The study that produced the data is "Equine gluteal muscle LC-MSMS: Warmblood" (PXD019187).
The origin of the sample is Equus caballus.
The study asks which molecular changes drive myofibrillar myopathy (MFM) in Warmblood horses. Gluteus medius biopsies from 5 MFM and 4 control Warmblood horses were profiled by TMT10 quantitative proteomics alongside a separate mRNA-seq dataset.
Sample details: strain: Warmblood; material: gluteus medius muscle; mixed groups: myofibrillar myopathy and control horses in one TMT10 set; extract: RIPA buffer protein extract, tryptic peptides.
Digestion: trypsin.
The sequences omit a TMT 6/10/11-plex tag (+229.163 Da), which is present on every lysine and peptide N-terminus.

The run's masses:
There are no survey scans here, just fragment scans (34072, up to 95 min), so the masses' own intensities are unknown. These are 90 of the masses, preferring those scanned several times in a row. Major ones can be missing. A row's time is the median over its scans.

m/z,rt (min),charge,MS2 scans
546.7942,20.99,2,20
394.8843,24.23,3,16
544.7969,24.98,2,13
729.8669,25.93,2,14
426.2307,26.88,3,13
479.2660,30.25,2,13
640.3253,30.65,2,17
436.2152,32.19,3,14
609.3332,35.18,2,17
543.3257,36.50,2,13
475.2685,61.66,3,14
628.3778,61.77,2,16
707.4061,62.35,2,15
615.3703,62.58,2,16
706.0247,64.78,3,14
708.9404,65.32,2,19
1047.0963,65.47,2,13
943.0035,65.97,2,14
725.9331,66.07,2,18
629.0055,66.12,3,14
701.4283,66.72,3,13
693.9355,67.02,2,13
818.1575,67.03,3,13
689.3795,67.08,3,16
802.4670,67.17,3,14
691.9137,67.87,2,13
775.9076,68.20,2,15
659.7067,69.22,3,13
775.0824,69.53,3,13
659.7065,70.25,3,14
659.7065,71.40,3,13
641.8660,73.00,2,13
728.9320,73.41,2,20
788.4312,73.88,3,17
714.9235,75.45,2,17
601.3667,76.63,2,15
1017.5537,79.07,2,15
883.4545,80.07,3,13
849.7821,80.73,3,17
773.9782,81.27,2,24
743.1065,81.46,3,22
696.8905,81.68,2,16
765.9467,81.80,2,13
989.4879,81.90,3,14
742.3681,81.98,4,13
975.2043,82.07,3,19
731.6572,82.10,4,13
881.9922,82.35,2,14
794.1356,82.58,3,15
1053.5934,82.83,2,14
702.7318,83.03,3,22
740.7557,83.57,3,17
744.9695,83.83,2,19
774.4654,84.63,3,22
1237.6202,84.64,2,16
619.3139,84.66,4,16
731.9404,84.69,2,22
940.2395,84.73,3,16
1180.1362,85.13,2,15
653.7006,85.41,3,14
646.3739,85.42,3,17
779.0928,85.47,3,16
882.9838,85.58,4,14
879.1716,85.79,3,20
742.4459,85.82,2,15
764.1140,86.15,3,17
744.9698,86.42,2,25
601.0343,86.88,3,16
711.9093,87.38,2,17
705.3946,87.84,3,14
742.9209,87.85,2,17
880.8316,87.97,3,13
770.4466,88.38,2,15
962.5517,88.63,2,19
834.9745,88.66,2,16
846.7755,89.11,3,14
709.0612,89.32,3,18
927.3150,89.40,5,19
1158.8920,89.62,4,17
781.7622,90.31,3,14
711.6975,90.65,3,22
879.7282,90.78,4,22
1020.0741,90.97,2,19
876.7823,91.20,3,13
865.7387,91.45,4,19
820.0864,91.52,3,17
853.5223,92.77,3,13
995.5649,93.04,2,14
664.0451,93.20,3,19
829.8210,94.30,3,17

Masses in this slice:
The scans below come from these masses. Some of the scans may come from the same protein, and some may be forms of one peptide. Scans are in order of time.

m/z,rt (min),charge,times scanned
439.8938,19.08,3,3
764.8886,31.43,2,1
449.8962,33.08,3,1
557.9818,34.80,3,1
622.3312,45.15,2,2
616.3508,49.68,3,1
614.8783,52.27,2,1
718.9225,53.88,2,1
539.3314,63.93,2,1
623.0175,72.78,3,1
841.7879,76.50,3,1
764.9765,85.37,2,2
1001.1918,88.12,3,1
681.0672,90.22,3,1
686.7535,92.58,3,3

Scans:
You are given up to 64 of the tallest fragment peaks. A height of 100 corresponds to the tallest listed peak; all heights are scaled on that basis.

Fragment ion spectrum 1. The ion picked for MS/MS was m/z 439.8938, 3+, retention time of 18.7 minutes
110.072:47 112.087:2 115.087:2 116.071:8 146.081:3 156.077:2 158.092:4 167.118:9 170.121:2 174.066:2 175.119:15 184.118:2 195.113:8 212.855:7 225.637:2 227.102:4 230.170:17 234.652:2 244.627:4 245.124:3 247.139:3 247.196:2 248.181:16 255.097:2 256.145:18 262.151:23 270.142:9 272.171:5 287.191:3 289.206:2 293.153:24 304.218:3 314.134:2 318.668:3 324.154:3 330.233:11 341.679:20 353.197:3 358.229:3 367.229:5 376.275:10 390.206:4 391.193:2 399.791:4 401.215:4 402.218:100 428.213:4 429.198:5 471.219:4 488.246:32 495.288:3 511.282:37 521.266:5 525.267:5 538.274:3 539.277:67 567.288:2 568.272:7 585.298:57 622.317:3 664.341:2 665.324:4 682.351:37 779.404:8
Fragment ions: {"110.072": "Imm-H", "112.087": "Imm-R-NH3", "158.092": "y1-NH3", "167.118": "int PP-CO", "175.119": "y1", "195.113": "int PP", "227.102": "int PE", "230.170": "whole tag", "244.627": "y4++", "245.124": "y2-NH3", "262.151": "y2", "270.142": "b3++", "287.191": "b1", "293.153": "y5++", "314.134": "int PES", "318.668": "b4++", "324.154": "int PPE", "341.679": "y6++", "390.206": "y7++", "391.193": "y3", "402.218": "b2", "471.219": "y4-NH3", "488.246": "y4", "511.282": "a3", "521.266": "b3-H2O", "539.277": "b3", "567.288": "y5-H2O", "568.272": "y5-NH3", "585.298": "y5", "664.341": "y6-H2O", "665.324": "y6-NH3", "682.351": "y6", "779.404": "y7"}
Putative peptide: GDHPPPPESR
Conf.: near certain, 99%

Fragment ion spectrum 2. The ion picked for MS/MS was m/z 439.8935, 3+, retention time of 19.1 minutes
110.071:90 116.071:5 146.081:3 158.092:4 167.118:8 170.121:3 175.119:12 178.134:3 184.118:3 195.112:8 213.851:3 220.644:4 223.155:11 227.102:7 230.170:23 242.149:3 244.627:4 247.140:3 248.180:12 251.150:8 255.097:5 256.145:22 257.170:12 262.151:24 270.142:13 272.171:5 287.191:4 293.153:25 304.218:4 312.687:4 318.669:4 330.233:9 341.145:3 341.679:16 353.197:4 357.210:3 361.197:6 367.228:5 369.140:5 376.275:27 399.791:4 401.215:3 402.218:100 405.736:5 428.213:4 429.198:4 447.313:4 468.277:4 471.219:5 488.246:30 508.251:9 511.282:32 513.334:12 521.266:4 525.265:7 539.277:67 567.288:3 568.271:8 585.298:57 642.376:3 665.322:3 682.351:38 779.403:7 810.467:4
Same precursor as scan 1 and at about the same time. Recurring here: that scan's y2, y4, y4++, y5, y5++, y6, y6++ and y7.
Fragment ions: {"110.071": "Imm-H", "158.092": "y1-NH3", "167.118": "int PP-CO", "175.119": "y1", "195.112": "int PP", "227.102": "int PE", "230.170": "whole tag", "244.627": "y4++", "262.151": "y2", "270.142": "b3++", "287.191": "b1", "293.153": "y5++", "318.669": "b4++", "341.679": "y6++", "402.218": "b2", "471.219": "y4-NH3", "488.246": "y4", "511.282": "a3", "521.266": "b3-H2O", "539.277": "b3", "567.288": "y5-H2O", "568.271": "y5-NH3", "585.298": "y5", "665.322": "y6-NH3", "682.351": "y6", "779.403": "y7"}
Putative peptide: GDHPPPPESR
Conf.: near certain, 99%

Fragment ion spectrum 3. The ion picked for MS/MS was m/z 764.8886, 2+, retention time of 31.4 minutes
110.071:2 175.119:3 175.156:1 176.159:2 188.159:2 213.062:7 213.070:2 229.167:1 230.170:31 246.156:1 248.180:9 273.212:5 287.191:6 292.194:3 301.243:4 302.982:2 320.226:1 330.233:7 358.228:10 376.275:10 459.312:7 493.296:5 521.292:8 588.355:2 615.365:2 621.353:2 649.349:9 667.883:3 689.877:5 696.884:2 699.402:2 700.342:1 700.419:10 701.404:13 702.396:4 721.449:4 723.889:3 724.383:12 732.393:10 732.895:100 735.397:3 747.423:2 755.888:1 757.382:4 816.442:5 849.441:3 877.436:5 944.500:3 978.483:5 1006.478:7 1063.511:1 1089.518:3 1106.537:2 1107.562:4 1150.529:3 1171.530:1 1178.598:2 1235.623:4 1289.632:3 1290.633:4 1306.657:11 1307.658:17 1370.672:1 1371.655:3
Fragment ions: {"230.170": "whole tag", "287.191": "b1", "330.233": "a2", "358.228": "b2", "376.275": "y1", "459.312": "y2-CH4SO", "493.296": "a3", "521.292": "b3", "588.355": "y3-CH4SO", "621.353": "a4", "649.349": "b4", "702.396": "y4-CH4SO", "732.895": "prec-CH4SO++", "755.888": "prec-H2O++", "816.442": "y5-CH4SO", "849.441": "a6", "877.436": "b6", "944.500": "y6-CH4SO", "978.483": "a7", "1006.478": "b7", "1089.518": "b8-CH4SO", "1107.562": "y7-CH4SO", "1178.598": "y8-CH4SO"}
Putative peptide: GAYQNNEM(+15.99)K
Conf.: near certain, 99%

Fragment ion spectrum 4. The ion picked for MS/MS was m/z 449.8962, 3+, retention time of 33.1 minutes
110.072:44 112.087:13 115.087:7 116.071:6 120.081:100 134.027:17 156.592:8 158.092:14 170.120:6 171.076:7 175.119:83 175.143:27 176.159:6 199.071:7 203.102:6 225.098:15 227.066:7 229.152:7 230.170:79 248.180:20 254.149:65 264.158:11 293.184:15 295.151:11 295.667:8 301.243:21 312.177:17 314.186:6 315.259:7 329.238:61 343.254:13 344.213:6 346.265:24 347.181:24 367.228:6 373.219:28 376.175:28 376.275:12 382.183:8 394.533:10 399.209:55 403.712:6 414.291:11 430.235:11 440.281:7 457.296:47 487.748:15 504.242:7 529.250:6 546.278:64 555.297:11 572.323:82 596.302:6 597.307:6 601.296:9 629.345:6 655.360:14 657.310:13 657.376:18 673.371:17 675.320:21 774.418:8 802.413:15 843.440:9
Fragment ions: {"110.072": "Imm-H", "112.087": "Imm-R-NH3", "120.081": "Imm-F", "156.592": "y2++", "158.092": "y1-NH3", "175.119": "y1", "225.098": "int SH", "230.170": "whole tag", "295.151": "y2-NH3", "301.243": "a1", "312.177": "y2", "329.238": "b1", "382.183": "y3-NH3", "399.209": "y3", "457.296": "b2", "529.250": "y4-NH3", "546.278": "y4", "555.297": "b3-NH3", "572.323": "b3", "655.360": "b4-H2O", "657.310": "y5-H2O", "673.371": "b4", "675.320": "y5", "774.418": "a5", "802.413": "b5"}
Putative peptide: VQDTEFSHR
Conf.: near certain, 99%

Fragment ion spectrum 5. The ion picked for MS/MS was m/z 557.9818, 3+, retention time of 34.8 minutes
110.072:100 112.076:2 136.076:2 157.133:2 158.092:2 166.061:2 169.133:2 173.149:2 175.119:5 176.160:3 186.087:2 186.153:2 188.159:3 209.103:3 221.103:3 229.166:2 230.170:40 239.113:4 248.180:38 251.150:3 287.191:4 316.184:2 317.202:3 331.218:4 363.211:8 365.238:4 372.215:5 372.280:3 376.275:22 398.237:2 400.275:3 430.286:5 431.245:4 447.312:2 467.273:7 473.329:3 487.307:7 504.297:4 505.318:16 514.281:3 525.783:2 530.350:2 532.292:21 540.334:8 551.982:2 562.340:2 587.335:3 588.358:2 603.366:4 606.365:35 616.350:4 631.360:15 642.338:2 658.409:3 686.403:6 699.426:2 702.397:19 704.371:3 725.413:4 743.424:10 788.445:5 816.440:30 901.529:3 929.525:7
Fragment ions: {"110.072": "Imm-H", "158.092": "int AN-CO", "186.087": "int AN", "221.103": "int HT-H2O", "230.170": "whole tag", "239.113": "int HT", "251.150": "int LH", "317.202": "b1", "363.211": "y4-H2O++", "372.215": "y4++", "376.275": "y1", "398.237": "int VANL", "431.245": "b2", "487.307": "y2-H2O", "504.297": "a3", "505.318": "y2", "514.281": "b3-H2O", "532.292": "b3", "551.982": "prec-H2O+++", "588.358": "y3-H2O", "603.366": "a4", "606.365": "y3", "631.360": "b4", "702.397": "b5", "725.413": "y4-H2O", "743.424": "y4", "788.445": "a6", "816.440": "b6", "901.529": "a7", "929.525": "b7"}
Putative peptide: SNTVANLHTEK
Conf.: near certain, 99%

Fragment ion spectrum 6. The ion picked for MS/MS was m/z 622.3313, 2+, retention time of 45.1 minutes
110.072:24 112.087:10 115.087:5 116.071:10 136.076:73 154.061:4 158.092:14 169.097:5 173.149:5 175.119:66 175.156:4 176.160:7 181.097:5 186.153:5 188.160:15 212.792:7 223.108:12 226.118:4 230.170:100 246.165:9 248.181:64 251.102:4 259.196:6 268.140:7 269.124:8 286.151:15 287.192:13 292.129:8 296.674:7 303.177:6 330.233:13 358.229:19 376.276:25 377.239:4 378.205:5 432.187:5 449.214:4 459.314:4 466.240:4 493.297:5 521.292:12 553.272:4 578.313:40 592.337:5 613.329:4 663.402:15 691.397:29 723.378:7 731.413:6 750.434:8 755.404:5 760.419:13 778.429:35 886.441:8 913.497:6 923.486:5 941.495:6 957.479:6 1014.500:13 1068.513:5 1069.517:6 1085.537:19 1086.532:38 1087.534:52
Fragment ions: {"112.087": "Imm-R-NH3", "136.076": "Imm-Y", "158.092": "y1-NH3", "175.119": "y1", "223.108": "int SY-CO", "230.170": "whole tag", "251.102": "int SY", "259.196": "a1", "286.151": "y2-NH3", "287.192": "b1", "292.129": "int YQ", "303.177": "y2", "330.233": "a2", "358.229": "b2", "449.214": "y3-NH3", "466.240": "y3", "493.297": "a3", "521.292": "b3", "553.272": "y4", "578.313": "b4", "613.329": "prec-H2O++", "663.402": "a5", "691.397": "b5", "723.378": "y6", "750.434": "a6", "760.419": "b6-H2O", "778.429": "b6", "886.441": "y7", "913.497": "a7", "923.486": "b7-H2O", "941.495": "b7", "957.479": "y8"}
Putative peptide: GAYGLSYQR
Conf.: near certain, 99%

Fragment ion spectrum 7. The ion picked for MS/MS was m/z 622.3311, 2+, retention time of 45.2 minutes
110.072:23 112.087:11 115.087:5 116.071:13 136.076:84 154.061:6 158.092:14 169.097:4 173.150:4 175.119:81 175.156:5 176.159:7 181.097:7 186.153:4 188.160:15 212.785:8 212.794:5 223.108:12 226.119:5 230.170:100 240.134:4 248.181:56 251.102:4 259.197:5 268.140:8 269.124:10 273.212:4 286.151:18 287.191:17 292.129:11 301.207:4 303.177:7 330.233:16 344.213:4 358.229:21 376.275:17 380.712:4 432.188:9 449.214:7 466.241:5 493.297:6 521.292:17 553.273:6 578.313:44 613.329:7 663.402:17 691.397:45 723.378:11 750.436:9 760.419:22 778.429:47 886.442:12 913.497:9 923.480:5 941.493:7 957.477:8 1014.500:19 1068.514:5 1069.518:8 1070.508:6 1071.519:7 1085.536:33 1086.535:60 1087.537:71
The same precursor as scan 6 and at about the same time. The peaks in common include scan 6's b7, y1, y2, y3, y4, y6, y7 and y8.
Fragment ions: {"112.087": "Imm-R-NH3", "136.076": "Imm-Y", "158.092": "y1-NH3", "175.119": "y1", "223.108": "int SY-CO", "230.170": "whole tag", "251.102": "int SY", "259.197": "a1", "286.151": "y2-NH3", "287.191": "b1", "292.129": "int YQ", "303.177": "y2", "330.233": "a2", "358.229": "b2", "449.214": "y3-NH3", "466.241": "y3", "493.297": "a3", "521.292": "b3", "553.273": "y4", "578.313": "b4", "613.329": "prec-H2O++", "663.402": "a5", "691.397": "b5", "723.378": "y6", "750.436": "a6", "760.419": "b6-H2O", "778.429": "b6", "886.442": "y7", "913.497": "a7", "923.480": "b7-H2O", "941.493": "b7", "957.477": "y8"}
Putative peptide: GAYGLSYQR
Conf.: near certain, 99%

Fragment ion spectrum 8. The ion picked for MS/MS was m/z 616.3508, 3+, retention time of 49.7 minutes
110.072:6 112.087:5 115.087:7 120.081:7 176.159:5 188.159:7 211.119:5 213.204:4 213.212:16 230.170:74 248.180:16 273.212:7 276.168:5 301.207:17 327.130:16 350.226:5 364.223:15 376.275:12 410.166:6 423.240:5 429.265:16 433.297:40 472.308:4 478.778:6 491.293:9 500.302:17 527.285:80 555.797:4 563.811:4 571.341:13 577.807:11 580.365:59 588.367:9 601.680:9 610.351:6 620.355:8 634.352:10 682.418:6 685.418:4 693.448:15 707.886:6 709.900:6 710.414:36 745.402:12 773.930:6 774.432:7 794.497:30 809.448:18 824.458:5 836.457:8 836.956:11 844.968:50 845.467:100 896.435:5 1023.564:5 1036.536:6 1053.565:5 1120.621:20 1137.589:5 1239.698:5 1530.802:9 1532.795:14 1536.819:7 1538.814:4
Fragment ions: {"112.087": "Imm-R-NH3", "120.081": "Imm-F", "230.170": "whole tag", "273.212": "a1", "301.207": "b1", "327.130": "int PGGD", "364.223": "b5++", "376.275": "y1", "429.265": "b2", "433.297": "y2", "472.308": "a3", "500.302": "b3", "527.285": "b9++", "571.341": "b4", "577.807": "b10++", "580.365": "y3", "610.351": "prec-H2O+++", "634.352": "b11++", "693.448": "y4", "707.886": "b12++", "709.900": "y12++", "710.414": "b5-NH3", "773.930": "y13++", "774.432": "y13++ M+1", "794.497": "y5", "1023.564": "y8", "1036.536": "b9-NH3", "1053.565": "b9", "1120.621": "y9", "1137.589": "b10-NH3"}
Putative peptide: AQAARPGGDTIFGK
Conf.: near certain, 99%

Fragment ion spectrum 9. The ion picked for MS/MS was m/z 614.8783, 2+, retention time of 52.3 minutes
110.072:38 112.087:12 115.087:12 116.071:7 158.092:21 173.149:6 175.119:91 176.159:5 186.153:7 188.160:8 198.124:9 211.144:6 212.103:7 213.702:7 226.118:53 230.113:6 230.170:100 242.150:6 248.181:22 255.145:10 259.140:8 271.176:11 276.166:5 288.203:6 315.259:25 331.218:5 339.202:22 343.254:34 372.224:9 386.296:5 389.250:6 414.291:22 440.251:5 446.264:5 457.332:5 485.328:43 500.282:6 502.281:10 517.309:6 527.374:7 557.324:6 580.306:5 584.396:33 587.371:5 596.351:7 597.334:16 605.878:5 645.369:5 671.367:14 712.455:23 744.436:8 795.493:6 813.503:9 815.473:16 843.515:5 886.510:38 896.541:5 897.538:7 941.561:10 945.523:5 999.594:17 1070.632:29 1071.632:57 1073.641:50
Fragment ions: {"112.087": "Imm-R-NH3", "158.092": "y1-NH3", "175.119": "y1", "212.103": "int QT-H2O", "230.113": "int QT", "230.170": "whole tag", "242.150": "int QL", "271.176": "y2-NH3", "288.203": "y2", "315.259": "a1", "343.254": "b1", "386.296": "a2", "414.291": "b2", "457.332": "a3", "485.328": "b3", "500.282": "y4-NH3", "517.309": "y4", "584.396": "b4", "605.878": "prec-H2O++", "645.369": "y5", "712.455": "b5", "744.436": "y6", "795.493": "b6-H2O", "813.503": "b6", "815.473": "y7", "886.510": "y8", "941.561": "b7"}
Putative peptide: LAAVQTQLR
Conf.: near certain, 99%

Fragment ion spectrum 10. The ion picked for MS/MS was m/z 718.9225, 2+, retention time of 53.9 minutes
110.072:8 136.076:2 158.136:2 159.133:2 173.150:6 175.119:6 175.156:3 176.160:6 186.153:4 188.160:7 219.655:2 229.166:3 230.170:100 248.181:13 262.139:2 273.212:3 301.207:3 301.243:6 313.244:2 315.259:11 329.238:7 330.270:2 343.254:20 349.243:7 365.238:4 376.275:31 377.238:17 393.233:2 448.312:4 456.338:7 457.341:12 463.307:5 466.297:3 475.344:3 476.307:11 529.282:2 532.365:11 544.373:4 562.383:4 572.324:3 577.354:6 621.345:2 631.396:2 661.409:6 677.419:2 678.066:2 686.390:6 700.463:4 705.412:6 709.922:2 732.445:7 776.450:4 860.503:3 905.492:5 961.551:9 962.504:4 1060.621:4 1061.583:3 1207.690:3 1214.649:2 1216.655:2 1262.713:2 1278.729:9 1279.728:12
Fragment ions: {"230.170": "whole tag", "349.243": "a1", "376.275": "y1", "377.238": "b1", "448.312": "a2", "475.344": "y2", "476.307": "b2", "532.365": "y3", "577.354": "b3", "661.409": "y4", "677.419": "a4", "705.412": "b4", "709.922": "prec-H2O++", "732.445": "y5", "776.450": "b5", "860.503": "y6", "905.492": "b6", "961.551": "y7", "1060.621": "y8", "1061.583": "b8"}
Putative peptide: FVTQAEGVK
Conf.: near certain, 99%

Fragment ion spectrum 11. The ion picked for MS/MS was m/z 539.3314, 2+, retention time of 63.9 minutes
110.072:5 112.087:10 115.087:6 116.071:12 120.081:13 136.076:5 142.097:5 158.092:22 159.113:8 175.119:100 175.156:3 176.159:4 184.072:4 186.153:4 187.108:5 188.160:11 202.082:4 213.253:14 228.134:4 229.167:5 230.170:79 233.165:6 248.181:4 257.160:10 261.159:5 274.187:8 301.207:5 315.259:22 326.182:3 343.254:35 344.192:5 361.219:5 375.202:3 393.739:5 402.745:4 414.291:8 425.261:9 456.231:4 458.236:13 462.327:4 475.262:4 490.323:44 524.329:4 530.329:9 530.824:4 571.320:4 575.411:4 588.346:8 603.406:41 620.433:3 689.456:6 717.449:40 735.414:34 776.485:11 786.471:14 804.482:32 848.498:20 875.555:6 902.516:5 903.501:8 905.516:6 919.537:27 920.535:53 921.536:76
Fragment ions: {"112.087": "Imm-R-NH3", "120.081": "Imm-F", "158.092": "y1-NH3", "159.113": "int SV-CO", "175.119": "y1", "184.072": "int NS-H2O", "187.108": "int SV", "202.082": "int NS", "228.134": "int LN", "230.170": "whole tag", "233.165": "int FL-CO", "257.160": "y2-NH3", "261.159": "int FL", "274.187": "y2", "315.259": "a1", "343.254": "b1", "344.192": "y3-NH3", "361.219": "y3", "375.202": "int FLN", "458.236": "y4-NH3", "462.327": "a2", "475.262": "y4", "490.323": "b2", "530.329": "prec-H2O++", "530.824": "prec-NH3++", "571.320": "y5-NH3", "575.411": "a3", "588.346": "y5", "603.406": "b3", "689.456": "a4", "717.449": "b4", "735.414": "y6", "776.485": "a5", "786.471": "b5-H2O", "804.482": "b5"}
Putative peptide: LFLNSVR
Conf.: near certain, 99%

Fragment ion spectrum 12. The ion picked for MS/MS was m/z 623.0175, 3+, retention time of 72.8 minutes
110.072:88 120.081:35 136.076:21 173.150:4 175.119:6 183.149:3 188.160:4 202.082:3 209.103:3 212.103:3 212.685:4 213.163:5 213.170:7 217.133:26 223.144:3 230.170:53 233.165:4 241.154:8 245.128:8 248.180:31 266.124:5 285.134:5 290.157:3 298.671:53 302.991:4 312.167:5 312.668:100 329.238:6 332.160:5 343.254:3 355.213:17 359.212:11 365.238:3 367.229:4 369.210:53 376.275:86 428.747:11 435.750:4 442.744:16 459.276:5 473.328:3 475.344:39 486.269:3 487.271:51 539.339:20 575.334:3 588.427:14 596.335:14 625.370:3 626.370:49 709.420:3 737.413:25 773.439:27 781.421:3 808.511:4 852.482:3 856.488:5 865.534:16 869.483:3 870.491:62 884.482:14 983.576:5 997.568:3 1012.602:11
Fragment ions: {"110.072": "Imm-H", "120.081": "Imm-F", "136.076": "Imm-Y", "217.133": "int PF-CO", "230.170": "whole tag", "245.128": "int PF", "266.124": "int QH", "312.668": "b3++", "332.160": "int PFS", "359.212": "b1", "369.210": "b4++", "376.275": "y1", "435.750": "y5++", "442.744": "b5++", "459.276": "a2", "487.271": "b2", "539.339": "y2", "596.335": "a3", "626.370": "y3", "709.420": "a4", "737.413": "b4", "773.439": "y4", "852.482": "y5-H2O", "856.488": "a5", "870.491": "y5", "884.482": "b5", "983.576": "y6", "997.568": "b6"}
Putative peptide: EQHLFLPFSYK
Conf.: near certain, 99%

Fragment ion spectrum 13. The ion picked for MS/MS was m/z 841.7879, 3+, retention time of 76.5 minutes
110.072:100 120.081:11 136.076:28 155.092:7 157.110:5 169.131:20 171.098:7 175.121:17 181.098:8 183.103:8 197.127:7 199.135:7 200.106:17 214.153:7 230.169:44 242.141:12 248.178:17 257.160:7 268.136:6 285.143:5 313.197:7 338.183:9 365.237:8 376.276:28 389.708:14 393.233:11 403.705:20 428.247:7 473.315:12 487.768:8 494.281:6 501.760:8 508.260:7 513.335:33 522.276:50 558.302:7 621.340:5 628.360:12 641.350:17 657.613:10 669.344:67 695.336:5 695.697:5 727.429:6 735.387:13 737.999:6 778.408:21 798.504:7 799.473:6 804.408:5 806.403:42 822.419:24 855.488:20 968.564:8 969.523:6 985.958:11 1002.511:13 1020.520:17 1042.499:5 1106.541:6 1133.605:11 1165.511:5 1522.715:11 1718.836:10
Fragment ions: {"110.072": "Imm-H", "136.076": "Imm-Y", "230.169": "whole tag", "365.237": "a1", "376.276": "y1", "393.233": "b1", "428.247": "y6++", "508.260": "b2", "513.335": "y2", "621.340": "b3", "628.360": "y3", "727.429": "y4", "735.387": "b4", "804.408": "b5-H2O", "822.419": "b5", "855.488": "y6", "968.564": "y7", "1002.511": "b7-H2O", "1020.520": "b7", "1133.605": "b8"}
Putative peptide: YDLNSPTLYSTAIGAVDHK
Conf.: near certain, 99%

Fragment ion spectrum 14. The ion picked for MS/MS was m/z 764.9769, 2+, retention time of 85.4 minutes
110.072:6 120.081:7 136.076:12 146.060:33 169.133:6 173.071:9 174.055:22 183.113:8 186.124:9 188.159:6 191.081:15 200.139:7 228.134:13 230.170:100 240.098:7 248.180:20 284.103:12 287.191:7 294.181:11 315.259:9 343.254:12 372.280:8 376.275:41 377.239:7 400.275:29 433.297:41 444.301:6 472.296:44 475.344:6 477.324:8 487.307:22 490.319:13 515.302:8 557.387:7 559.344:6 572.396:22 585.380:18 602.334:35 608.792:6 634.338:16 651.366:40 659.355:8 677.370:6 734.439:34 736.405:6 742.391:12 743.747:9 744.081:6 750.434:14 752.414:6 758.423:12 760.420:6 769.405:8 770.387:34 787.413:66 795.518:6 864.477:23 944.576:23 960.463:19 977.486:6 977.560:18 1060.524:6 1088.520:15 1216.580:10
Fragment ions: {"120.081": "Imm-F", "230.170": "whole tag", "315.259": "a1", "343.254": "b1", "376.275": "y1", "433.297": "y2", "444.301": "a2", "472.296": "b2", "490.319": "y3", "557.387": "a3", "585.380": "b3", "734.439": "y5", "795.518": "b5", "944.576": "y7"}
Putative peptide: IEIPLPFGGK
Conf.: near certain, 99%

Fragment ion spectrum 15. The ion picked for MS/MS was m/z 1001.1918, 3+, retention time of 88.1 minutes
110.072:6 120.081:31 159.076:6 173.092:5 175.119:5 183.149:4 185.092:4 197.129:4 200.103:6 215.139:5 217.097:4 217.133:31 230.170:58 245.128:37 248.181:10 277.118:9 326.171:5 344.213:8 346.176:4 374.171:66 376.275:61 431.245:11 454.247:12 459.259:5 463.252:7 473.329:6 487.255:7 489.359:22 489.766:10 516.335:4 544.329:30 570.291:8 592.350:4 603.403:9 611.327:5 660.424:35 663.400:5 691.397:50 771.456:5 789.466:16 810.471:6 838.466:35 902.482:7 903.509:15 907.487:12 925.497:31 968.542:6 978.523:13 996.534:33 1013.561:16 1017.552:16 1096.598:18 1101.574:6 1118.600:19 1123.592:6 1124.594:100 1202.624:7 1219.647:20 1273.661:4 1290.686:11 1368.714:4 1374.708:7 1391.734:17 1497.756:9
Fragment ions: {"120.081": "Imm-F", "159.076": "int SA", "173.092": "int TA", "197.129": "int IT-H2O", "200.103": "int AQ", "215.139": "int IT", "217.133": "int PF-CO", "230.170": "whole tag", "245.128": "int PF", "277.118": "int FE", "344.213": "b1", "374.171": "int PFE", "376.275": "y1", "431.245": "b2", "487.255": "int PFEI", "489.359": "y2", "516.335": "a3", "544.329": "b3", "603.403": "y3", "660.424": "y4", "663.400": "a4", "691.397": "b4", "771.456": "y5-H2O", "789.466": "y5", "810.471": "a5", "838.466": "b5", "903.509": "y6", "907.487": "b6-H2O", "925.497": "b6", "968.542": "a7", "978.523": "b7-H2O", "996.534": "b7", "1017.552": "y7", "1096.598": "a8", "1101.574": "y8-NH3", "1118.600": "y8", "1124.594": "b8", "1202.624": "y9-NH3", "1219.647": "y9", "1273.661": "y10-NH3", "1290.686": "y10", "1368.714": "b10", "1374.708": "y11-NH3", "1391.734": "y11", "1497.756": "b11"}
Putative peptide: NSLFFSAQPFEITATTNNEGNLK
Conf.: near certain, 99%

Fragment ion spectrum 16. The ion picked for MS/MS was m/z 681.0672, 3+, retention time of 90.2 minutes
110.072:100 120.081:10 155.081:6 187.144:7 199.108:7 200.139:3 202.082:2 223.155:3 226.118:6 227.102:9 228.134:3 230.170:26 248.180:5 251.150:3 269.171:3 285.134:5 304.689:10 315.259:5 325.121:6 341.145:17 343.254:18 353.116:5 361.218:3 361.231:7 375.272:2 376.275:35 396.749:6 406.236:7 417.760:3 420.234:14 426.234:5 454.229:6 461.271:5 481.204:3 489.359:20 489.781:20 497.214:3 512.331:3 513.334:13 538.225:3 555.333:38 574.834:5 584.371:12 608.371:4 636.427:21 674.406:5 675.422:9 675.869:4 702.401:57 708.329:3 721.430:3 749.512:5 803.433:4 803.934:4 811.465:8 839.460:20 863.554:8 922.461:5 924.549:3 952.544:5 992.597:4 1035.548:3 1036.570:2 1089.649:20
Fragment ions: {"110.072": "Imm-H", "120.081": "Imm-F", "199.108": "int PE-CO", "200.139": "int NL-CO", "223.155": "int HI-CO", "227.102": "int PE", "228.134": "int NL", "230.170": "whole tag", "251.150": "int HI", "285.134": "int FH", "315.259": "a1", "341.145": "int PEN", "343.254": "b1", "376.275": "y1", "420.234": "b5++", "454.229": "int IPEN", "489.359": "y2", "497.214": "int PDFH", "555.333": "b3", "636.427": "y3", "674.406": "a4", "702.401": "b4", "749.512": "y4", "811.465": "a5", "839.460": "b5", "863.554": "y5", "924.549": "a6", "952.544": "b6", "992.597": "y6", "1089.649": "y7"}
Putative peptide: LPDFHIPENLFLK
Conf.: near certain, 99%

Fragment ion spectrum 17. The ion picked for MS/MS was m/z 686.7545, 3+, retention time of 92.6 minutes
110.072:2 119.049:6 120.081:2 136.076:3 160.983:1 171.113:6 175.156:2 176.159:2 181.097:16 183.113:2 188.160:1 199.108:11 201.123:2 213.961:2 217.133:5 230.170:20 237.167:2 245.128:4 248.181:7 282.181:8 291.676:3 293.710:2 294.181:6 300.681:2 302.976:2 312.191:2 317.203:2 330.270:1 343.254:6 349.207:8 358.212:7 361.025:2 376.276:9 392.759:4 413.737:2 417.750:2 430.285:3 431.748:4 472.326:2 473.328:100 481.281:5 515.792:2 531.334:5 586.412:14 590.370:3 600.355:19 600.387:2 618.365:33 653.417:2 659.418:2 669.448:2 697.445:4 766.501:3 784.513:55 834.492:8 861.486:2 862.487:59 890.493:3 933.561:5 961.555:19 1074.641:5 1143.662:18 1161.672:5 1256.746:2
Fragment ions: {"120.081": "Imm-F", "171.113": "int PT-CO", "181.097": "int PT-H2O", "183.113": "int LS-H2O", "199.108": "int PT", "201.123": "int LS", "217.133": "int PF-CO", "230.170": "whole tag", "237.167": "y2++", "245.128": "int PF", "293.710": "y3++", "294.181": "int IPT-H2O", "312.191": "int IPT", "343.254": "b1", "376.276": "y1", "392.759": "y5++", "430.285": "b2", "473.328": "y2", "531.334": "b3", "586.412": "y3", "590.370": "a4", "600.355": "b4-H2O", "618.365": "b4", "669.448": "y4-H2O", "766.501": "y5-H2O", "784.513": "y5", "834.492": "a6", "862.487": "b6", "933.561": "a7", "961.555": "b7", "1074.641": "b8", "1143.662": "b9-H2O", "1161.672": "b9", "1256.746": "b10-H2O"}
Putative peptide: LSTSPFVLSIPTLPK
Conf.: near certain, 99%

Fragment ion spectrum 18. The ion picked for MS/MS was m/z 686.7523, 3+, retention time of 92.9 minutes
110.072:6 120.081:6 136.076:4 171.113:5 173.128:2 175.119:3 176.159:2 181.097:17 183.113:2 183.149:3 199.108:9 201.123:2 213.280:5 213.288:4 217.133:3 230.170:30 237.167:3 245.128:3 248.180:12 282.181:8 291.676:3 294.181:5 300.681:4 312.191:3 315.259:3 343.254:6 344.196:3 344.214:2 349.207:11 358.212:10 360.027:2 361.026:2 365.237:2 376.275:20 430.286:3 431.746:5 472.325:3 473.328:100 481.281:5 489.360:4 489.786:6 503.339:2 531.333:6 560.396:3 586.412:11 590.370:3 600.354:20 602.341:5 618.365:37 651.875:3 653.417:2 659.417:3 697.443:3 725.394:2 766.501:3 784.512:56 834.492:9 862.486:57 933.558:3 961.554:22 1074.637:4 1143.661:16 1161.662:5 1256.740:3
The same precursor as scan 17 and at about the same time. Shared peaks include that scan's b7, b8, b9, y1, y2, y2++, y3 and y5.
Fragment ions: {"120.081": "Imm-F", "171.113": "int PT-CO", "173.128": "int LS-CO", "181.097": "int PT-H2O", "183.113": "int LS-H2O", "199.108": "int PT", "201.123": "int LS", "217.133": "int PF-CO", "230.170": "whole tag", "237.167": "y2++", "245.128": "int PF", "294.181": "int IPT-H2O", "312.191": "int IPT", "315.259": "a1", "343.254": "b1", "344.196": "int PFV", "376.275": "y1", "430.286": "b2", "473.328": "y2", "503.339": "a3", "531.333": "b3", "586.412": "y3", "590.370": "a4", "600.354": "b4-H2O", "618.365": "b4", "766.501": "y5-H2O", "784.512": "y5", "834.492": "a6", "862.486": "b6", "933.558": "a7", "961.554": "b7", "1074.637": "b8", "1143.661": "b9-H2O", "1161.662": "b9", "1256.740": "b10-H2O"}
Putative peptide: LSTSPFVLSIPTLPK
Conf.: near certain, 99%

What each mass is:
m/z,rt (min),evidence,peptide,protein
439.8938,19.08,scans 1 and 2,GDHPPPPESR,RILP
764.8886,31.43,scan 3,GAYQNNEM(+15.99)K,APOB
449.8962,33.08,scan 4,VQDTEFSHR,APOB
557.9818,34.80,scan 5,SNTVANLHTEK,APOB
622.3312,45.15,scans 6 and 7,GAYGLSYQR,APOB
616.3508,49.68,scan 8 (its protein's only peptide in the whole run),AQAARPGGDTIFGK,HINT1 (rests on one peptide)
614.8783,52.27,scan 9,LAAVQTQLR,RILP
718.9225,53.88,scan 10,FVTQAEGVK,APOB
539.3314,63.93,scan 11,LFLNSVR,APOB
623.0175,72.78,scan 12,EQHLFLPFSYK,APOB
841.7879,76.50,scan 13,YDLNSPTLYSTAIGAVDHK,APOB
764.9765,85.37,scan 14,IEIPLPFGGK,APOB
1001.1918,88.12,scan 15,NSLFFSAQPFEITATTNNEGNLK,APOB
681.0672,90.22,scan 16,LPDFHIPENLFLK,APOB
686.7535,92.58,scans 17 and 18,LSTSPFVLSIPTLPK,APOB

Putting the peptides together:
- Scans 1, 2 and 9: 2 peptides of Rab-interacting lysosomal protein (RILP, A0A9L0RGZ1). These scans cover residues 162-170 and 319-328 of its 380 residues.
- Scans 3, 4, 5, 6, 7, 10, 11, 12, 13, 14, 15, 16, 17 and 18: 12 peptides of Apolipoprotein B (APOB, A0A3Q2HRX3). These scans cover residues 258-268, 793-799, 1030-1038, 1263-1275, 1291-1300, 1494-1502, 1823-1831, 1853-1861, 2849-2859, 3030-3052, 3454-3472 and 3766-3780 of its 4562 residues.